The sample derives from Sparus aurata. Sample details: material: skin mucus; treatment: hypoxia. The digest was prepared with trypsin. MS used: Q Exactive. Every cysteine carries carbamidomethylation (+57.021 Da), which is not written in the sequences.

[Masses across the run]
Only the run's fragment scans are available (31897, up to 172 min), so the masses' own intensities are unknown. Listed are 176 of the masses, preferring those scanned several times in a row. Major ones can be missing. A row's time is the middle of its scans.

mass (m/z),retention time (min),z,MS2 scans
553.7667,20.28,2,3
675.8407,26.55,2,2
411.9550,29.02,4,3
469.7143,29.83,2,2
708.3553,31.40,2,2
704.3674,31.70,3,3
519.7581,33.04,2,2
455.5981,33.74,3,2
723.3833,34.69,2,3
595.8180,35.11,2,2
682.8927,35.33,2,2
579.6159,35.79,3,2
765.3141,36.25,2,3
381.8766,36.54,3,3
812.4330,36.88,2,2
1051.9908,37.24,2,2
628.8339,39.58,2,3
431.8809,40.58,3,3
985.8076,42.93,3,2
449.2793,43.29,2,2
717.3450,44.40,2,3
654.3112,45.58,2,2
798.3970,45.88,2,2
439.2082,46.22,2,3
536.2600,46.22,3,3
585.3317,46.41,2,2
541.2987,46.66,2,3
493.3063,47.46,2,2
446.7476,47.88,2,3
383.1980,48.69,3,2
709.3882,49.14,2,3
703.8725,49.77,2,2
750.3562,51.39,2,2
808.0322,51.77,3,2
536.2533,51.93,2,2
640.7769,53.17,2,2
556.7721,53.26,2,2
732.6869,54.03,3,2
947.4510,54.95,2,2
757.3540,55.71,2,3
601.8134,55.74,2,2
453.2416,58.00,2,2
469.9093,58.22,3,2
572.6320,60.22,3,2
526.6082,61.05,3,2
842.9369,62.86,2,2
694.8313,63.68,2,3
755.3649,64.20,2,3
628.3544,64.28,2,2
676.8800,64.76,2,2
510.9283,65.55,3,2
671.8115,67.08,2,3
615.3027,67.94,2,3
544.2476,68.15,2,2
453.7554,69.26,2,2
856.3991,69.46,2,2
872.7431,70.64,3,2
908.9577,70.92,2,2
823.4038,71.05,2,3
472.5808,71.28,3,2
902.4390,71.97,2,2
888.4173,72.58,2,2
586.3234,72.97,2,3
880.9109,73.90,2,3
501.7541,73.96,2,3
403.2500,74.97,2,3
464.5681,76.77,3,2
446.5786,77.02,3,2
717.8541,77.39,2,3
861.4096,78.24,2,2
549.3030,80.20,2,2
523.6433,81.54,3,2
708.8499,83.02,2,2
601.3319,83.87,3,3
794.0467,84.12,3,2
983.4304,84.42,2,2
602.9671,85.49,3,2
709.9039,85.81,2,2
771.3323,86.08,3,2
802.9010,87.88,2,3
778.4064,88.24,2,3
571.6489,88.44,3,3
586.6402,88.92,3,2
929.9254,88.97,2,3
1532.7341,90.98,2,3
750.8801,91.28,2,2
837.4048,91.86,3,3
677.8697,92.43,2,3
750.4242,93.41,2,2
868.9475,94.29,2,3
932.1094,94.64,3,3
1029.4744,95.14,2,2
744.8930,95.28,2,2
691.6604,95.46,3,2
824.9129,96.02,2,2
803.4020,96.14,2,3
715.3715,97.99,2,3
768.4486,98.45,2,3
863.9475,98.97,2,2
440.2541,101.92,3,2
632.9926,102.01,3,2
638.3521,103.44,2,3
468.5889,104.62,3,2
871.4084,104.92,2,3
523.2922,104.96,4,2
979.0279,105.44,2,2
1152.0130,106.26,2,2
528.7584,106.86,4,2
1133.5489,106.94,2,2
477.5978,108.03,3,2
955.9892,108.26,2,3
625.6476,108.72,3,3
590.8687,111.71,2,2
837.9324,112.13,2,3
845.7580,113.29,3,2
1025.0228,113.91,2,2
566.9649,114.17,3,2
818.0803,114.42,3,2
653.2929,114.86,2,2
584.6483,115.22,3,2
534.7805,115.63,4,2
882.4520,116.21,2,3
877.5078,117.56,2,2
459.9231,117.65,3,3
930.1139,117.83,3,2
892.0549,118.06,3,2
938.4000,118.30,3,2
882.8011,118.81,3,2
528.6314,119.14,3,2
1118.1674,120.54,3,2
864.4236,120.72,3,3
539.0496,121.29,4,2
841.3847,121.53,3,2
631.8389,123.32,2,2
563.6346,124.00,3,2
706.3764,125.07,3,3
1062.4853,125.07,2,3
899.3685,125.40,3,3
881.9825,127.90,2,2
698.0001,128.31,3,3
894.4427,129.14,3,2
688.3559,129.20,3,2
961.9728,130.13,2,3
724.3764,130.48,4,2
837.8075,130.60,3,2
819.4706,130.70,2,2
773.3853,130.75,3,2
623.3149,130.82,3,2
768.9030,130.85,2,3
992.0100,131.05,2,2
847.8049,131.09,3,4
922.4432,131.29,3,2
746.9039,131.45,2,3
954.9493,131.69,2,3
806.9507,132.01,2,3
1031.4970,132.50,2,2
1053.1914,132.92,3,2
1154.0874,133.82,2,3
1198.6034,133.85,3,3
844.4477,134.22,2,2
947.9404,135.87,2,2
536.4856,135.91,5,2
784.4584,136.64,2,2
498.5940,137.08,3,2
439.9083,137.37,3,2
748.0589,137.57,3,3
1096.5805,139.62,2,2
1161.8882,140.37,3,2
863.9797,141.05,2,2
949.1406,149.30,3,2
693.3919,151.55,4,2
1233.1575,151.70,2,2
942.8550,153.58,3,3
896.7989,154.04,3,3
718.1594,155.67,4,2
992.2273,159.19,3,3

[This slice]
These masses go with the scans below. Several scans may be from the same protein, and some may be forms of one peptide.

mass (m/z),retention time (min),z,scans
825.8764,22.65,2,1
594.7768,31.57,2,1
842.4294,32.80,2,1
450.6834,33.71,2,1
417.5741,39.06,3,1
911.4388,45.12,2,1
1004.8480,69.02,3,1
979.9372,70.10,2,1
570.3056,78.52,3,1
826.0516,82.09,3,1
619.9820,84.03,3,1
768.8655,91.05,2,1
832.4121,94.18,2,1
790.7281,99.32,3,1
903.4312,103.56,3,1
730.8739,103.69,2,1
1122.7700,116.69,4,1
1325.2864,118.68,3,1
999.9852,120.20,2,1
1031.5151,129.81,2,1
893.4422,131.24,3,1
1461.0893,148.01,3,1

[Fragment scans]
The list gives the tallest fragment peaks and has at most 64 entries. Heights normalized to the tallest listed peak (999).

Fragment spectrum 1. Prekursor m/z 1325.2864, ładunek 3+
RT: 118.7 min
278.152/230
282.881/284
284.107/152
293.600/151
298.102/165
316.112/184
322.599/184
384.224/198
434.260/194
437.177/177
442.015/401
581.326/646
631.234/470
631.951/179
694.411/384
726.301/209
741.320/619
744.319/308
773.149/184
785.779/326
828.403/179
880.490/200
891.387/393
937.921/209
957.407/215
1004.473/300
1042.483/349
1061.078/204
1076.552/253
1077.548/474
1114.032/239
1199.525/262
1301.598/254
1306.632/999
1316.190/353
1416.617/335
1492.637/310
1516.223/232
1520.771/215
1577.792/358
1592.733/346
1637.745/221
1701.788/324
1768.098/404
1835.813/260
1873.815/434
Putative peptide: TAQALAQLAAQHSQTGPPNTNPSSWDTSATSLGQYDMK
Estimated confidence: 0.60
Competing matches: none close
Protein: Ubiquitin associated protein 2-like (UBAP2L, A0A671VQJ6), if the peptide is right
Matched peaks:
278.152	y2
384.224	internal-AQAL
741.320	y6
1042.483	y9
1301.598	y12
1416.617	y13
1520.771	b15
1577.792	b16
1873.815	y17

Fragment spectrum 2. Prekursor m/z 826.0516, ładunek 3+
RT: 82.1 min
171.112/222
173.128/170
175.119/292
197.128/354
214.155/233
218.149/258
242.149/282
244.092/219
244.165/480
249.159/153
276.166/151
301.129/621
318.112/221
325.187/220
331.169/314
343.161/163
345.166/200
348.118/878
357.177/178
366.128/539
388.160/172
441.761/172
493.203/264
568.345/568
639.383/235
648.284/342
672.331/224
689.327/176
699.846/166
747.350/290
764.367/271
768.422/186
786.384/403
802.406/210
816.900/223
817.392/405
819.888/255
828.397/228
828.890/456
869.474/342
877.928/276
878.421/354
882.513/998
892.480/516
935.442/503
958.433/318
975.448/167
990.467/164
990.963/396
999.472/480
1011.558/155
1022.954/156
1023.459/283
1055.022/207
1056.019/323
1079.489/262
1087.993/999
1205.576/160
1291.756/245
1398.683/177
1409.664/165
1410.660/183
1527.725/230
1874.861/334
Putative peptide: DSYLQDVQEEEEEPPRGSGIAK
Estimated confidence: 0.90
Competing matches: none close
Protein: GRIP and coiled-coil domain containing 2 (GCC2, A0A671X7U7)
Matched peaks:
218.149	y2
242.149	internal-GIA
343.161	internal-QDV
348.118	b3-H2O
357.177	internal-LQD
366.128	b3
441.761	y9++
699.846	y13++
764.367	y14++
819.888	y15-NH3++
828.397	y15++
877.928	y16++
878.421	y16++ 13C
882.513	y9
935.442	y17++
990.467	y18-H2O++
990.963	y18-NH3++
999.472	y18++
1011.558	y10
1056.019	y19++
1398.683	y13
1527.725	y14

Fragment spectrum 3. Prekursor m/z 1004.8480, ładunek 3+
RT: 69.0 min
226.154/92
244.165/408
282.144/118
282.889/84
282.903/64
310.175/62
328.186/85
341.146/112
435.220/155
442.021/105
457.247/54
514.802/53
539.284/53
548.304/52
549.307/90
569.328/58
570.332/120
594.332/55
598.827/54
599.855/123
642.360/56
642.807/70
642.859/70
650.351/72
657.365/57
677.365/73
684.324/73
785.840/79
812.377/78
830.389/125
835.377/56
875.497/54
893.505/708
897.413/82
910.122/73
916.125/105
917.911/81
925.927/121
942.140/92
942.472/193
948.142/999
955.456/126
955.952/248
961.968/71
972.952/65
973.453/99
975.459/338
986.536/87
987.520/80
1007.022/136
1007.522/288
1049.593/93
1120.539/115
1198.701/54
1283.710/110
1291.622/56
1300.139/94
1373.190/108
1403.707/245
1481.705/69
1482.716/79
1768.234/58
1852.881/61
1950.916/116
Putative peptide: GLPPSSSSSSLPQQTTSSPHGVPPPASSLPK
Estimated confidence: 0.60
Competing matches: none close
Protein: Ubiquitin associated protein 2-like (UBAP2L, A0A671VQJ6), if the peptide is right
Matched peaks:
226.154	y2-H2O
244.165	y2
282.144	internal-PPS
539.284	b6
642.360	y13++
642.859	y13++ 13C
677.365	y14-NH3++
875.497	y9-H2O
893.505	y9
948.142	y29+++
973.453	b20-H2O++
1007.022	y20++
1007.522	y20++ 13C
1049.593	y11
1283.710	y13
1373.190	y28++

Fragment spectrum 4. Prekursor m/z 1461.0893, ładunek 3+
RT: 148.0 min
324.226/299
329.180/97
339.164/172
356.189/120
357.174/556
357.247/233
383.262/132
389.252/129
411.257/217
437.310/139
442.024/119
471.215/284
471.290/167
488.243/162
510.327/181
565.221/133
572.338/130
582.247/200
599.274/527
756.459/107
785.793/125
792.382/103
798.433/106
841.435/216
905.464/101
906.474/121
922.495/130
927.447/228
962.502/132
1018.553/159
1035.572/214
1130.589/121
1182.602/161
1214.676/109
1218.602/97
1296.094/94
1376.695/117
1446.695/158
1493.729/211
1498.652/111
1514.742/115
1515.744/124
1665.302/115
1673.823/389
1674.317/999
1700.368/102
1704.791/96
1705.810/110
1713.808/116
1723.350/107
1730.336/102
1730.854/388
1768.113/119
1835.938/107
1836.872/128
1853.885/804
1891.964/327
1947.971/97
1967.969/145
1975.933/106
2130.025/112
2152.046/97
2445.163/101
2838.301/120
Putative peptide: NELNQPLLLPSLLVYTEAQDYIPNEHQEYAEALTNPIK
Estimated confidence: 0.90
Competing matches: none close
Protein: 1-phosphatidylinositol 4,5-bisphosphate phosphodiesterase (PLCB3, A0A671Z1H4)
Matched peaks:
324.226	internal-PLL
329.180	a3
339.164	b3-H2O
356.189	internal-LNQ
357.174	b3
357.247	y3
411.257	internal-LLPS
437.310	internal-PLLL
471.215	b4
471.290	y4
488.243	internal-YIPN
510.327	internal-PSLLV
572.338	y5
582.247	b5-NH3
599.274	b5
756.459	y7
792.382	b7-NH3
905.464	b8-NH3
922.495	b8
927.447	y16++
1018.553	b9-NH3
1035.572	b9
1376.695	y12
1665.302	y29-NH3++
1673.823	y29++
1674.317	y29++ 13C
1730.336	y30++
1836.872	y16-NH3
1853.885	y16
1891.964	y33++
2130.025	y18

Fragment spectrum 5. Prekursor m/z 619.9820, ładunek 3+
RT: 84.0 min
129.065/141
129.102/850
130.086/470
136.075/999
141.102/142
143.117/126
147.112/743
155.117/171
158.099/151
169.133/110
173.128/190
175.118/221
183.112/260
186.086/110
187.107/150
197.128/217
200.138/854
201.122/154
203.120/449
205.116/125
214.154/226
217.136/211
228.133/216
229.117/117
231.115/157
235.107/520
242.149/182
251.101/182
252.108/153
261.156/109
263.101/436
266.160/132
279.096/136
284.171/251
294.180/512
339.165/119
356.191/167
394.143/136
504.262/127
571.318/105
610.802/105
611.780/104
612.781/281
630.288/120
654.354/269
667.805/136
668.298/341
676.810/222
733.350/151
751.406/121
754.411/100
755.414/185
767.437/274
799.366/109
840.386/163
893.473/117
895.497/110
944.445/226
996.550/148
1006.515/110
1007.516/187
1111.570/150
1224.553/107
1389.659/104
Putative peptide: NLQIDYDTQIEQLHK
Estimated confidence: 0.99
Competing matches: none close
Protein: GRIP and coiled-coil domain containing 2 (GCC2, A0A671X7U7)
Matched peaks:
129.102	y1-H2O
130.086	y1-NH3
136.075	imm(Y)
147.112	y1
200.138	a2
228.133	b2
266.160	y2-H2O
284.171	y2
339.165	b3-NH3
356.191	b3
654.354	y5
767.437	y6
895.497	y7
996.550	y8
1111.570	y9
1389.659	y11

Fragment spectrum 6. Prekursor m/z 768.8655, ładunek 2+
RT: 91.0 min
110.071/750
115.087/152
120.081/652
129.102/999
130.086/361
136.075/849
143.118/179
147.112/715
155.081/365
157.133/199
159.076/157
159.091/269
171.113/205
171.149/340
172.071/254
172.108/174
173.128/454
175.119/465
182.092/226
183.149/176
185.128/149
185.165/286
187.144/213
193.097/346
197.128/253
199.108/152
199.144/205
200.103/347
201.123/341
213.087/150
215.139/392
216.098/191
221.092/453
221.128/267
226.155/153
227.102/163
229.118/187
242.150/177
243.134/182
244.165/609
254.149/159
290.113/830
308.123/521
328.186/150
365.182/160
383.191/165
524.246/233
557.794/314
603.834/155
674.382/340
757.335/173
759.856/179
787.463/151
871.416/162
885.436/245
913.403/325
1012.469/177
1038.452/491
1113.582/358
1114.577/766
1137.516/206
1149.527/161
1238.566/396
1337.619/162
Putative peptide: QAVTVSYFYDSTR
Estimated confidence: 0.90
Competing matches: none close
Protein: Homer scaffold protein 2 (HOMER2, A0A671Y710)
Matched peaks:
120.081	imm(F)
136.075	imm(Y)
172.108	a2
175.119	y1
182.092	b2-H2O
200.103	b2
383.191	b4-NH3
759.856	precursor-H2O++
1038.452	y8
1137.516	y9
1238.566	y10

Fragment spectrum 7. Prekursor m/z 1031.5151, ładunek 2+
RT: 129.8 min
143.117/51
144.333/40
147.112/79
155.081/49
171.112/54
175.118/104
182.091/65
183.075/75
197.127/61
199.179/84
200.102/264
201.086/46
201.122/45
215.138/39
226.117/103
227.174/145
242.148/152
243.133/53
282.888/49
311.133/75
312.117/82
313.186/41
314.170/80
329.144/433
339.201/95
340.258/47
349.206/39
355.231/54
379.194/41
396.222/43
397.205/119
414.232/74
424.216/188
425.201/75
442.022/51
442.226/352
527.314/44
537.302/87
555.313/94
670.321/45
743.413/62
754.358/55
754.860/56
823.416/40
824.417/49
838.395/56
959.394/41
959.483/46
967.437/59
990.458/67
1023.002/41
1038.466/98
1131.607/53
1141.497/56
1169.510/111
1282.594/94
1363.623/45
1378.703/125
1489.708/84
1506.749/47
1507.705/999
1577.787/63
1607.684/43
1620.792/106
Putative peptide: QAEIIPQLMAECESITTK
Estimated confidence: 0.99
Competing matches: none close
Protein: Homer scaffold protein 2 (HOMER2, A0A671Y710)
Matched peaks:
147.112	y1
182.091	b2-H2O
183.075	b2-NH3
197.127	internal-IT-H2O
199.179	internal-II-CO
200.102	b2
201.086	internal-AE
201.122	internal-SI
215.138	internal-IT
226.117	internal-PQ
227.174	internal-II
242.148	internal-QL
243.133	internal-EI
311.133	b3-H2O
312.117	b3-NH3
314.170	internal-AEI
329.144	b3
339.201	internal-IPQ
349.206	y3
414.232	a4
424.216	b4-H2O
425.201	b4-NH3
442.226	b4
527.314	a5
537.302	b5-H2O
555.313	b5
670.321	internal-PQLMAE
754.358	y13++
754.860	y13++ 13C
838.395	y7
967.437	y8
1023.002	precursor-NH3++
1038.466	y9
1169.510	y10
1282.594	y11
1489.708	y13-H2O
1507.705	y13
1620.792	y14

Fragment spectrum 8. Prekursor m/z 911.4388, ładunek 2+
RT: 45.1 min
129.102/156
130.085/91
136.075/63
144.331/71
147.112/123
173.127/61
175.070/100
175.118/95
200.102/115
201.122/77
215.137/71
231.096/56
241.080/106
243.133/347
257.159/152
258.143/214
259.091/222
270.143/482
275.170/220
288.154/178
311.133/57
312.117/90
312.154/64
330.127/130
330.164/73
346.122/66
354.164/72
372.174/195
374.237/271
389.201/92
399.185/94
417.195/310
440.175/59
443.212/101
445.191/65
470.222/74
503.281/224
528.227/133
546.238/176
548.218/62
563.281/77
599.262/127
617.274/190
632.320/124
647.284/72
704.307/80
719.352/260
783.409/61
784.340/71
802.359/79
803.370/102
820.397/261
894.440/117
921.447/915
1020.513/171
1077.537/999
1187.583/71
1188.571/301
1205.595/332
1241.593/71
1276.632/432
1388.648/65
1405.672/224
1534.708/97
Putative peptide: SSLEEAQGVTTSEEVQK
Estimated confidence: 0.99
Competing matches: none close
Protein: GRIP and coiled-coil domain containing 2 (GCC2, A0A671X7U7)
Matched peaks:
129.102	y1-H2O
130.085	y1-NH3
147.112	y1
173.127	internal-SL-CO
175.070	b2
200.102	internal-AQ
201.122	internal-SL
215.137	internal-LE-CO
231.096	internal-EE-CO
241.080	internal-EE-H2O
243.133	internal-LE
257.159	y2-H2O
258.143	y2-NH3
259.091	internal-EE
270.143	b3-H2O
275.170	y2
288.154	b3
312.117	internal-EEA-H2O
312.154	internal-SLE-H2O
330.127	internal-EEA
330.164	internal-SLE
346.122	internal-SEE
354.164	internal-LEE-H2O
372.174	internal-LEE
374.237	y3
389.201	a4
399.185	b4-H2O
417.195	b4
443.212	internal-LEEA
445.191	internal-SEEV
503.281	y4
528.227	b5-H2O
546.238	b5
599.262	b6-H2O
617.274	b6
632.320	y5
719.352	y6
784.340	b8-H2O
802.359	b8
803.370	y7-NH3
820.397	y7
921.447	y8
1020.513	y9
1077.537	y10
1187.583	y11-H2O
1188.571	y11-NH3
1205.595	y11
1276.632	y12
1388.648	y13-NH3
1405.672	y13
1534.708	y14

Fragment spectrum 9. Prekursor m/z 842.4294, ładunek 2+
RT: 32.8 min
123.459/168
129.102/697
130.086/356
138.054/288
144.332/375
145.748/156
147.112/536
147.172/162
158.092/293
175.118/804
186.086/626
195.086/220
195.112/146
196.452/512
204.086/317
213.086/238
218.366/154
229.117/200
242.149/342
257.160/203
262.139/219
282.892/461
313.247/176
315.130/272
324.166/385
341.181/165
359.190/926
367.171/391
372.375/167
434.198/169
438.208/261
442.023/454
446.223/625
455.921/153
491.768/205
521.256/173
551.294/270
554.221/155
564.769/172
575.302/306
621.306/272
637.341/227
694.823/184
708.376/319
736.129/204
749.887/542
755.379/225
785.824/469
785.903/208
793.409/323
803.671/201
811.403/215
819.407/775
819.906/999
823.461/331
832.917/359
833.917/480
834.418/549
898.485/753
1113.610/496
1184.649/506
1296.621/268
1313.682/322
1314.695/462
Putative peptide: NAGQEASKPELLSPDK
Estimated confidence: 0.99
Competing matches: none close
Protein: Iron-sulfur cluster assembly factor IBA57, mitochondrial (IBA57, A0A671Y8U0)
Matched peaks:
129.102	y1-H2O
130.086	y1-NH3
147.112	y1
158.092	a2
186.086	b2
262.139	y2
315.130	internal-GQE
341.181	y3-H2O
359.190	y3
446.223	y4
554.221	b6-NH3
749.887	y14++
833.917	precursor-NH3++
834.418	precursor-NH3++ 13C
898.485	y8
1113.610	y10
1184.649	y11
1313.682	y12
1314.695	y12 13C

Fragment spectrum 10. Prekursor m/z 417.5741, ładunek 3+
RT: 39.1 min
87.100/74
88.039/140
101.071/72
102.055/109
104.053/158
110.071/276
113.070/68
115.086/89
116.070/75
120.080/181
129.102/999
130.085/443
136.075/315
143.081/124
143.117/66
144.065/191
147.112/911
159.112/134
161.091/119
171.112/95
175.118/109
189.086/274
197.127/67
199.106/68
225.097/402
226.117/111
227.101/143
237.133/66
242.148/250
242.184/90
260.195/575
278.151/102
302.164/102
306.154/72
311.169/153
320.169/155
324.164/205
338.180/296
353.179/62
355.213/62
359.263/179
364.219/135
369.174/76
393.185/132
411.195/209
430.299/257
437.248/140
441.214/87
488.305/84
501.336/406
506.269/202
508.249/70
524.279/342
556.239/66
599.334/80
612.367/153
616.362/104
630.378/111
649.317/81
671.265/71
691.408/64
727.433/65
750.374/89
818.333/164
Putative peptide: ISHVSPEAAVLK
Estimated confidence: 0.99
Competing matches: none close
Protein: Homer scaffold protein 2 (HOMER2, A0A671Y710)
Matched peaks:
102.055	imm(E)
110.071	imm(H)
115.086	internal-AA-CO
129.102	y1-H2O
130.085	y1-NH3
143.081	internal-AA
143.117	internal-AV-CO
147.112	y1
171.112	internal-AV
199.106	internal-PE-CO
225.097	internal-SH
227.101	internal-PE
237.133	internal-HV
242.148	internal-AAV
242.184	y2-H2O
260.195	y2
302.164	b6-H2O++
306.154	internal-SHV-H2O
311.169	b6++
320.169	b3-H2O
324.164	internal-SHV
338.180	b3
355.213	y7-H2O++
359.263	y3
364.219	y7++
369.174	internal-PEAA
411.195	internal-SHVS
430.299	y4
437.248	b4
501.336	y5
506.269	b5-H2O
524.279	b5
612.367	y6-H2O
630.378	y6
727.433	y7
750.374	b7

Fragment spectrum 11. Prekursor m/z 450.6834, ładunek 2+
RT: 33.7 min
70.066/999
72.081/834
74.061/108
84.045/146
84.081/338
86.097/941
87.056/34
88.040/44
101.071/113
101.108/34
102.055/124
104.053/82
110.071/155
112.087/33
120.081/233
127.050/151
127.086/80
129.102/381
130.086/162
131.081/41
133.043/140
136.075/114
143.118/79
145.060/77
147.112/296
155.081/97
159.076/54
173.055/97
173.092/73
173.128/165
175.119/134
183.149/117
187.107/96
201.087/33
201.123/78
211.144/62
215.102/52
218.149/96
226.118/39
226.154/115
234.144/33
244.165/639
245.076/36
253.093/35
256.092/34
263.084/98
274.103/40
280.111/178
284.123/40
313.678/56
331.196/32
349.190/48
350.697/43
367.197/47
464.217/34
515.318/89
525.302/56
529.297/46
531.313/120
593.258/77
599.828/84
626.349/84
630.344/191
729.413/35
Putative peptide: CFEDMAK
Estimated confidence: 0.99
Competing matches: none close
Protein: High mobility group protein B2 (hmgb2b, A0A671UKL0)
Matched peaks:
84.045	imm(E-H2O)
84.081	imm(K-NH3)
88.040	imm(D)
101.108	imm(K)
102.055	imm(E)
104.053	imm(M)
120.081	imm(F)
129.102	y1-H2O
130.086	y1-NH3
133.043	a1
147.112	y1
201.123	y2-NH3
218.149	y2
280.111	a2
349.190	y3
464.217	y4
593.258	y5

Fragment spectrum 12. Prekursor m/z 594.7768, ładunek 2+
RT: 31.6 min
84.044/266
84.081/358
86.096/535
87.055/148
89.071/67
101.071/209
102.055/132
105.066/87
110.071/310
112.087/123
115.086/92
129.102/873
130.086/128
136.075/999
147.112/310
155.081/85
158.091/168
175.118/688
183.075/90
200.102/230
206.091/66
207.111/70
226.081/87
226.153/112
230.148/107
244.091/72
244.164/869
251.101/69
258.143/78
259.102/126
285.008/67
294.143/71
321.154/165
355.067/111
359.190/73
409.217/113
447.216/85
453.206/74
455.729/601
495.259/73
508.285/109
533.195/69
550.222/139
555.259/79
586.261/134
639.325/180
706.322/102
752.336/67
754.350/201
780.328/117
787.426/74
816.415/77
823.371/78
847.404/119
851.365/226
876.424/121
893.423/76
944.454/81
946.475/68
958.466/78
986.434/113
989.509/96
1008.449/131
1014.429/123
Putative peptide: YDRDMVAYR
Estimated confidence: 0.99
Competing matches: none close
Protein: High mobility group protein B2 (hmgb2b, A0A671UKL0)
Matched peaks:
112.087	imm(R-NH3)
136.075	imm(Y)
158.091	y1-NH3
175.118	y1
251.101	a2
321.154	y2-NH3
409.217	y3
447.216	y7-NH3++
455.729	y7++
508.285	y4
533.195	b4-NH3
550.222	b4
586.261	precursor-NH3++
639.325	y5
752.336	a6
754.350	y6
780.328	b6
823.371	a7
851.365	b7
893.423	y7-NH3
986.434	a8
1008.449	y8-NH3
1014.429	b8

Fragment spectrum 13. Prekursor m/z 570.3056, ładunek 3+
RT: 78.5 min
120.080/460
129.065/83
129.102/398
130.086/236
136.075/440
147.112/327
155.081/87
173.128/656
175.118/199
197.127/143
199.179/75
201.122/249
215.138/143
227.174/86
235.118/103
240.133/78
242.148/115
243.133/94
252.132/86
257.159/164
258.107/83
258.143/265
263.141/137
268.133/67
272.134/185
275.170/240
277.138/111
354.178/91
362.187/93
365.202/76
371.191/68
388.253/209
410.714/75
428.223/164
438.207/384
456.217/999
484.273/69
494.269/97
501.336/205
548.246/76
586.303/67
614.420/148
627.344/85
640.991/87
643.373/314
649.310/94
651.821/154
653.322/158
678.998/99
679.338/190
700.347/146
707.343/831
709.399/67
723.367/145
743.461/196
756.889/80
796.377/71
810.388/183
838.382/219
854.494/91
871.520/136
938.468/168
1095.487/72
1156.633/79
Putative peptide: RDPSPPGMQEILIQK
Estimated confidence: 0.99
Competing matches: none close
Protein: Protein scribble homolog (SCRIB, A0A671XTK5)
Matched peaks:
129.102	y1-H2O
130.086	y1-NH3
147.112	y1
155.081	internal-PG
199.179	internal-IL-CO
215.138	internal-EI-CO
227.174	internal-IL
242.148	internal-IQ
243.133	internal-EI
252.132	internal-PPG
257.159	y2-H2O
258.107	internal-QE
258.143	y2-NH3
268.133	b5-H2O++
272.134	b2
275.170	y2
277.138	b5++
354.178	b7++
371.191	internal-QEI
388.253	y3
428.223	a4
438.207	b4-H2O
456.217	b4
484.273	internal-QEIL
501.336	y4
548.246	b10++
614.420	y5
627.344	y11++
707.343	b7
743.461	y6
810.388	a8
838.382	b8
854.494	y7-NH3
871.520	y7
1095.487	b10
1156.633	y10

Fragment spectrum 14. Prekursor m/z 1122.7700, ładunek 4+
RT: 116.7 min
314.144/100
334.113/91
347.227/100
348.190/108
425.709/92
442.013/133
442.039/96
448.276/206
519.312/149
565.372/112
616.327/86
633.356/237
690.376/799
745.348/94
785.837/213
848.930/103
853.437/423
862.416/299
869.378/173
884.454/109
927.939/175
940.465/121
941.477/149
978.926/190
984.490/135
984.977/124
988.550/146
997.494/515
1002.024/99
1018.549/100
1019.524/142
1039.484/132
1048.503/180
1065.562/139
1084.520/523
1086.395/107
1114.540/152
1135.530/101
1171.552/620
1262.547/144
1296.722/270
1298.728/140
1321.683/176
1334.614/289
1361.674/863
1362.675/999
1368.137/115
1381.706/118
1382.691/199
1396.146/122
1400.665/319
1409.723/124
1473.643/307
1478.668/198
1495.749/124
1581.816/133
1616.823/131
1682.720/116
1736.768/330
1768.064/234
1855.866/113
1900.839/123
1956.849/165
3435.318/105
Putative peptide: no reliable match

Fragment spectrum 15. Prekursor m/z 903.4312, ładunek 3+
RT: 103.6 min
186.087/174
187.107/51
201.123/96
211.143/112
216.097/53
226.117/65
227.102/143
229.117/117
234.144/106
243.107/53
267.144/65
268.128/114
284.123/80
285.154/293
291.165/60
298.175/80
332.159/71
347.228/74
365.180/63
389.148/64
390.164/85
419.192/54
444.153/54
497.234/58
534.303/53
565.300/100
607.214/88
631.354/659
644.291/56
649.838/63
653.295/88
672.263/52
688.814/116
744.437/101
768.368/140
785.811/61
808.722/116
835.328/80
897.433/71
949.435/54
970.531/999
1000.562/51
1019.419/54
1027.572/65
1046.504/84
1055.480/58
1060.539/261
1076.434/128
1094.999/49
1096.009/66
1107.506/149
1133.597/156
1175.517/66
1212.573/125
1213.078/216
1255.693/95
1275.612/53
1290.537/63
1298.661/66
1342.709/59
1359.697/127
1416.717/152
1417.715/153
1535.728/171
Putative peptide: QGVPLSQTSSSTPYTQHNMVSMLSK
Estimated confidence: 0.90
Competing matches: none close
Protein: Ubiquitin associated protein 2-like (UBAP2L, A0A671VQJ6)
Matched peaks:
186.087	b2
234.144	y2
267.144	b3-H2O
268.128	b3-NH3
285.154	b3
298.175	internal-PLS
332.159	internal-SML
347.228	y3
365.180	b4-NH3
419.192	internal-SMLS
565.300	y5
768.368	y13++
808.722	y22+++
897.433	precursor-H2O+++
949.435	y17++
1046.504	y9
1107.506	y20++
1212.573	y22++
1213.078	y22++ 13C
1275.612	y11
1535.728	y13

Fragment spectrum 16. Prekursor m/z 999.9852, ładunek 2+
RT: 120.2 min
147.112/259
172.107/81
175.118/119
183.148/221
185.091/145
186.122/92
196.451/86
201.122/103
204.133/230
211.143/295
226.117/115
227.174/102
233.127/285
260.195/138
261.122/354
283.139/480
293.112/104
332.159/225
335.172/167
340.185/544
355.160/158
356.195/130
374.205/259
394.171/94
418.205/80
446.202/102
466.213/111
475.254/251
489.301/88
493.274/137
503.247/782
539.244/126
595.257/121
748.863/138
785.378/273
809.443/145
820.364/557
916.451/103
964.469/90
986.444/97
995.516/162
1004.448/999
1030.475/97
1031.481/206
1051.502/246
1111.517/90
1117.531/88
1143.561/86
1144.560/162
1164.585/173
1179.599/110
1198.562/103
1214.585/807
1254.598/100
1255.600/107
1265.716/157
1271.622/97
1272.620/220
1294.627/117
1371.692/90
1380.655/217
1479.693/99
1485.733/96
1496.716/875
Putative peptide: YPLEPGQPLPSPQEMMGK
Estimated confidence: 0.99
Competing matches: none close
Protein: 1-phosphatidylinositol 4,5-bisphosphate phosphodiesterase (PLCB3, A0A671Z1H4)
Matched peaks:
147.112	y1
183.148	internal-PL-CO
185.091	internal-PS
186.122	y2-H2O
204.133	y2
211.143	internal-PL
226.117	internal-QP
233.127	a2
261.122	b2
283.139	internal-PGQ
335.172	y3
340.185	internal-PLE
355.160	internal-PQE
356.195	b3-H2O
374.205	b3
466.213	y4
475.254	a4
493.274	internal-PGQPL
503.247	b4
539.244	internal-PSPQE
595.257	y5
748.863	y14++
785.378	b7
820.364	y7
986.444	y9-H2O
995.516	b9
1004.448	y9
1117.531	y10
1179.599	b11
1214.585	y11
1479.693	y14-NH3
1496.716	y14

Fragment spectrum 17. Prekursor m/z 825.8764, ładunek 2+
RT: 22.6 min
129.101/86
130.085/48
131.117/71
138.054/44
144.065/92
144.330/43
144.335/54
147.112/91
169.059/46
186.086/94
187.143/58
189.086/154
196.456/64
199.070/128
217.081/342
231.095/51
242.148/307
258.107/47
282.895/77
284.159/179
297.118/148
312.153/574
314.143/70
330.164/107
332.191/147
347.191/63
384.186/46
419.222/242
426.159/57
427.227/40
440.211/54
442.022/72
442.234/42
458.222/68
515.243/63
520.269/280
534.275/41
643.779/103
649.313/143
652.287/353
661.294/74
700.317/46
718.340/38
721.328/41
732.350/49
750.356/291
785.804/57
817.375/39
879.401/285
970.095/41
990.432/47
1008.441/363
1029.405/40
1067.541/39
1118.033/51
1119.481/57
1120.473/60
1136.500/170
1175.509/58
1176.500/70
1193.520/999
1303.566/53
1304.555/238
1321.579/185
Putative peptide: DTIQGQEETETSGQK
Estimated confidence: 0.99
Competing matches: none close
Protein: Zgc:152774 (zgc:152774, A0A671W0X2)
Matched peaks:
129.101	y1-H2O
130.085	y1-NH3
147.112	y1
186.086	internal-QG
189.086	a2
199.070	b2-H2O
217.081	b2
231.095	internal-ET
242.148	internal-IQ
258.107	internal-QE
312.153	b3-H2O
314.143	internal-QGQ
330.164	b3
332.191	y3
419.222	y4
427.227	internal-IQGQ
458.222	b4
515.243	b5
520.269	y5
649.313	y6
652.287	y12-H2O++
661.294	y12++
732.350	y7-H2O
750.356	y7
879.401	y8
990.432	y9-H2O
1008.441	y9
1119.481	y10-NH3
1136.500	y10
1175.509	y11-H2O
1176.500	y11-NH3
1193.520	y11
1303.566	y12-H2O
1304.555	y12-NH3
1321.579	y12

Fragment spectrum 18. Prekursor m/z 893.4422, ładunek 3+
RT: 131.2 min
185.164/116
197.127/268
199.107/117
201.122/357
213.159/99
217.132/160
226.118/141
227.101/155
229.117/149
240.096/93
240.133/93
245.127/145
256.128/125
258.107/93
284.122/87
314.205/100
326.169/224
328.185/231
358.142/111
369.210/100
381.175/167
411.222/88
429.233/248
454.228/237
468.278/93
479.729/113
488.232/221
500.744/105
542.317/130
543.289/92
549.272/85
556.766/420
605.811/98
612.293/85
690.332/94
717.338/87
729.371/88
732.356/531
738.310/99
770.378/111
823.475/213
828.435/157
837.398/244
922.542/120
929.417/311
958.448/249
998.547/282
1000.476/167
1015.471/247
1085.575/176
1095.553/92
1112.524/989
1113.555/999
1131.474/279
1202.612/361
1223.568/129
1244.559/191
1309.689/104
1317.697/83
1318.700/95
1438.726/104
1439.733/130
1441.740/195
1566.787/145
Putative peptide: PFVFTHVDGLPVEQPGPEPMEVEK
Estimated confidence: 0.99
Competing matches: none close
Protein: NudC domain-containing protein 1 (NUDCD1, A0A671YSI4)
Matched peaks:
197.127	internal-PV
199.107	internal-PE-CO
201.122	internal-VE-CO
217.132	a2
226.118	internal-QP
227.101	internal-PE
229.117	internal-VE
240.096	internal-EQ-H2O
245.127	b2
258.107	internal-EQ
284.122	internal-GPE
326.169	internal-PVE
358.142	internal-EPM
381.175	internal-PGPE
454.228	internal-PVEQ
479.729	y8++
500.744	b9++
556.766	y10++
605.811	b11++
729.371	b6
732.356	y6
828.435	b7
958.448	y8
1000.476	b9
1015.471	y9
1095.553	b10-H2O
1112.524	y10
1309.689	b12
1438.726	b13
1439.733	b13 13C
1566.787	b14

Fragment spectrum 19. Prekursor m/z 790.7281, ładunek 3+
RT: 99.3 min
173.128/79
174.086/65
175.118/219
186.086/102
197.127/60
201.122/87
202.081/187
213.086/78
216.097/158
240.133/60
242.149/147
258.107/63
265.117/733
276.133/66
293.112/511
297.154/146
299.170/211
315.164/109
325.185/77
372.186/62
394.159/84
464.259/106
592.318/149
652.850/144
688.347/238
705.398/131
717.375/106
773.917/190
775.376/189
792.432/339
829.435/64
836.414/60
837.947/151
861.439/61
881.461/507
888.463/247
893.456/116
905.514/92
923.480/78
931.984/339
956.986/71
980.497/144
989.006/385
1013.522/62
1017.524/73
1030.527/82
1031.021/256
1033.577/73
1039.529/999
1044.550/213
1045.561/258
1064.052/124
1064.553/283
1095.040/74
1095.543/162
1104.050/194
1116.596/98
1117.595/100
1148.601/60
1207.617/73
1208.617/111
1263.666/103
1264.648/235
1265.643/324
Putative peptide: YETNTSQLERDQISLQAFAR
Estimated confidence: 0.99
Competing matches: none close
Protein: 1-phosphatidylinositol 4,5-bisphosphate phosphodiesterase (PLCB3, A0A671Z1H4)
Matched peaks:
173.128	internal-IS-CO
175.118	y1
201.122	internal-IS
216.097	internal-TN
242.149	internal-QL
265.117	a2
293.112	b2
394.159	b3
464.259	y4
592.318	y5
652.850	y11++
705.398	y6
717.375	y12++
773.917	y13++
792.432	y7
829.435	y14-NH3++
837.947	y14++
881.461	y15++
905.514	y8
923.480	y16-NH3++
931.984	y16++
980.497	y17-NH3++
989.006	y17++
1030.527	y18-H2O++
1031.021	y18-NH3++
1033.577	y9
1039.529	y18++
1095.040	y19-H2O++
1095.543	y19-NH3++
1104.050	y19++
1148.601	y10
Probable co-eluting peptide: NSIGYGVLSPSDLEK, 2+, precursor 789.90. Ions: b2 202.081, b3 315.164, b4 372.186, y6 688.347, y7 775.376, y8 888.463, y10 1044.550, y11 1207.617

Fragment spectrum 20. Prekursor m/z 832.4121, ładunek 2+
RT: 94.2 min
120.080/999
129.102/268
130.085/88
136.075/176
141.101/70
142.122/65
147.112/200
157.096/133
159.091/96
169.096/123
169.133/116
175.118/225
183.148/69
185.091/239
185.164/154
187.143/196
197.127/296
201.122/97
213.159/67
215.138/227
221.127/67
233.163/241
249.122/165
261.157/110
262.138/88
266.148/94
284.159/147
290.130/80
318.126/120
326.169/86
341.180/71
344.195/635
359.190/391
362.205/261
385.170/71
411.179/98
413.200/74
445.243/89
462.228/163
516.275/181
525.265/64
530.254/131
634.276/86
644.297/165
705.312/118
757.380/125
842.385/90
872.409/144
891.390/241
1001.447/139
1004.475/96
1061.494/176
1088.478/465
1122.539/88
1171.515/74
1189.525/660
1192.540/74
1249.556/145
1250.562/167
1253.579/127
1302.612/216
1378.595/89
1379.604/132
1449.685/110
Putative peptide: LTFLTSEDLNGNPDK
Estimated confidence: 0.99
Competing matches: none close
Protein: NudC domain-containing protein 1 (NUDCD1, A0A671YSI4)
Matched peaks:
120.080	imm(F)
129.102	y1-H2O
130.085	y1-NH3
147.112	y1
187.143	a2
197.127	b2-H2O
215.138	b2
221.127	internal-TF-CO
233.163	internal-FL-CO
249.122	internal-TF
261.157	internal-FL
262.138	y2
318.126	internal-TSE
341.180	y3-H2O
344.195	b3-H2O
359.190	y3
362.205	b3
530.254	y5
644.297	y6
757.380	y7
872.409	y8
1001.447	y9
1088.478	y10
1171.515	y11-H2O
1189.525	y11
1302.612	y12
1449.685	y13
Probable co-eluting peptide: SPVEGMGIWAGDSAER, 2+, precursor 831.39. Ions: y1 175.118, b2 185.091, b3 284.159, b4 413.200, y4 462.228, y6 634.276, y7 705.312, y8 891.390, y9 1004.475, y10 1061.494, y11 1192.540, y12 1249.556, y13 1378.595

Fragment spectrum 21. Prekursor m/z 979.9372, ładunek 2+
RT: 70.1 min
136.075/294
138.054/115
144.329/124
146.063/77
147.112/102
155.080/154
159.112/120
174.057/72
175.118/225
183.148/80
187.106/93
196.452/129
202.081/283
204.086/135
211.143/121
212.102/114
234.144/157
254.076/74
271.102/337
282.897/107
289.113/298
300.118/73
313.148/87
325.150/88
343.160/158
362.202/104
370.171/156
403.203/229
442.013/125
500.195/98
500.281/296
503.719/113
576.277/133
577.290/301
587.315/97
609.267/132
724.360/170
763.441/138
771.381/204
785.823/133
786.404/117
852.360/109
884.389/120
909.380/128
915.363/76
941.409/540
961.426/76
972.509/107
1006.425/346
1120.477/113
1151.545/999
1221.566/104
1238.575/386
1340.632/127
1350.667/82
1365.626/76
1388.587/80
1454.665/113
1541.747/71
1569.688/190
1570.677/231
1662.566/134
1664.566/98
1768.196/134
Putative peptide: (ac)-MEDPGGTGAESVAQSPGGAAK
Estimated confidence: 0.90
Competing matches: none close
Protein: GRIP and coiled-coil domain containing 2 (GCC2, A0A671X7U7)
Matched peaks:
146.063	a1
147.112	y1
174.057	b1
500.281	y6
587.315	y7
771.381	y18++
786.404	y9
972.509	y11
1541.747	y18

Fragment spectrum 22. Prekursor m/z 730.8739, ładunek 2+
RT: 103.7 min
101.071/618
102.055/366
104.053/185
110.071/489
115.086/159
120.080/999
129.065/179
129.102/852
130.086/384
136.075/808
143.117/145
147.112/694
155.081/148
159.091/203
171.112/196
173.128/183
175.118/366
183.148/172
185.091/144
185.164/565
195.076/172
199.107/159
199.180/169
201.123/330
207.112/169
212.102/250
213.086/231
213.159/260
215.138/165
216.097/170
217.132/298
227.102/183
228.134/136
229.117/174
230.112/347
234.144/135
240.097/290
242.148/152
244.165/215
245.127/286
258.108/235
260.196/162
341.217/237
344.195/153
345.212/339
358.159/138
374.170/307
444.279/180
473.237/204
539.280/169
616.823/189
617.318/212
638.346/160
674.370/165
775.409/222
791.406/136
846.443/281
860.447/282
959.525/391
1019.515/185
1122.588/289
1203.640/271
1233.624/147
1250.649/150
Putative peptide: QEPFVWTVEPTK
Estimated confidence: 0.98
Competing matches: none close
Protein: GRIP and coiled-coil domain containing 2 (GCC2, A0A671X7U7)
Matched peaks:
101.071	a1
102.055	imm(E)
120.080	imm(F)
129.102	y1-H2O
130.086	y1-NH3
147.112	y1
159.091	imm(W)
230.112	a2
240.097	b2-H2O
258.108	b2
344.195	internal-PFV
345.212	y3
374.170	internal-EPF
473.237	internal-EPFV
674.370	y6
860.447	y7
959.525	y8
1203.640	y10

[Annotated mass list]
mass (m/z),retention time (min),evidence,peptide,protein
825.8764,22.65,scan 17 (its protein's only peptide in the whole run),DTIQGQEETETSGQK,Zgc:152774 (A0A671W0X2) (rests on one peptide)
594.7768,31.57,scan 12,YDRDMVAYR,hmgb2b
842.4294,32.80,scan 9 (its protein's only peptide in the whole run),NAGQEASKPELLSPDK,IBA57 (rests on one peptide)
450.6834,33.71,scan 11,CFEDMAK,hmgb2b
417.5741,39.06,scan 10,ISHVSPEAAVLK,HOMER2
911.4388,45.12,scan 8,SSLEEAQGVTTSEEVQK,GCC2
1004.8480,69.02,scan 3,GLPPSSSSSSLPQQTTSSPHGVPPPASSLPK (uncertain),"UBAP2L, if the peptide is right"
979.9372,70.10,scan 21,(ac)-MEDPGGTGAESVAQSPGGAAK,GCC2
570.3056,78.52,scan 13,RDPSPPGMQEILIQK,SCRIB
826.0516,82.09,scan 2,DSYLQDVQEEEEEPPRGSGIAK,GCC2
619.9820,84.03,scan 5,NLQIDYDTQIEQLHK,GCC2
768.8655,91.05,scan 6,QAVTVSYFYDSTR,HOMER2
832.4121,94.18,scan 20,LTFLTSEDLNGNPDK,NUDCD1
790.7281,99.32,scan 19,YETNTSQLERDQISLQAFAR,PLCB3
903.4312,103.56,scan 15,QGVPLSQTSSSTPYTQHNMVSMLSK,UBAP2L
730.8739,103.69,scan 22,QEPFVWTVEPTK,GCC2
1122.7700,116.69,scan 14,not assigned,-
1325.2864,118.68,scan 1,TAQALAQLAAQHSQTGPPNTNPSSWDTSATSLGQYDMK (uncertain),"UBAP2L, if the peptide is right"
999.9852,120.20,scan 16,YPLEPGQPLPSPQEMMGK,PLCB3
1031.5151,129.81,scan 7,QAEIIPQLMAECESITTK,HOMER2
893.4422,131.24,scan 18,PFVFTHVDGLPVEQPGPEPMEVEK,NUDCD1
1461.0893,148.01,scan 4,NELNQPLLLPSLLVYTEAQDYIPNEHQEYAEALTNPIK,PLCB3

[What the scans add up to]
- Scans 2, 5, 8, 21 and 22: 5 peptides of GRIP and coiled-coil domain containing 2 (GCC2, A0A671X7U7). These scans cover residues 1-21, 282-303, 768-784, 978-992 and 1512-1523 of its 1650 residues.
- Scans 4, 16 and 19: 3 peptides of 1-phosphatidylinositol 4,5-bisphosphate phosphodiesterase (PLCB3, A0A671Z1H4). These scans cover residues 289-308, 455-472 and 814-851 of its 1270 residues.
- Scans 6, 7 and 10: 3 peptides of Homer scaffold protein 2 (HOMER2, A0A671Y710). These scans cover residues 30-42, 164-175 and 285-302 of its 366 residues.
- Scans 11 and 12: 2 peptides of High mobility group protein B2 (hmgb2b, A0A671UKL0). These scans cover residues 59-65 and 157-165 of its 201 residues.
- Scans 18 and 20: 2 peptides of NudC domain-containing protein 1 (NUDCD1, A0A671YSI4). These scans cover residues 252-275 and 392-406 of its 591 residues.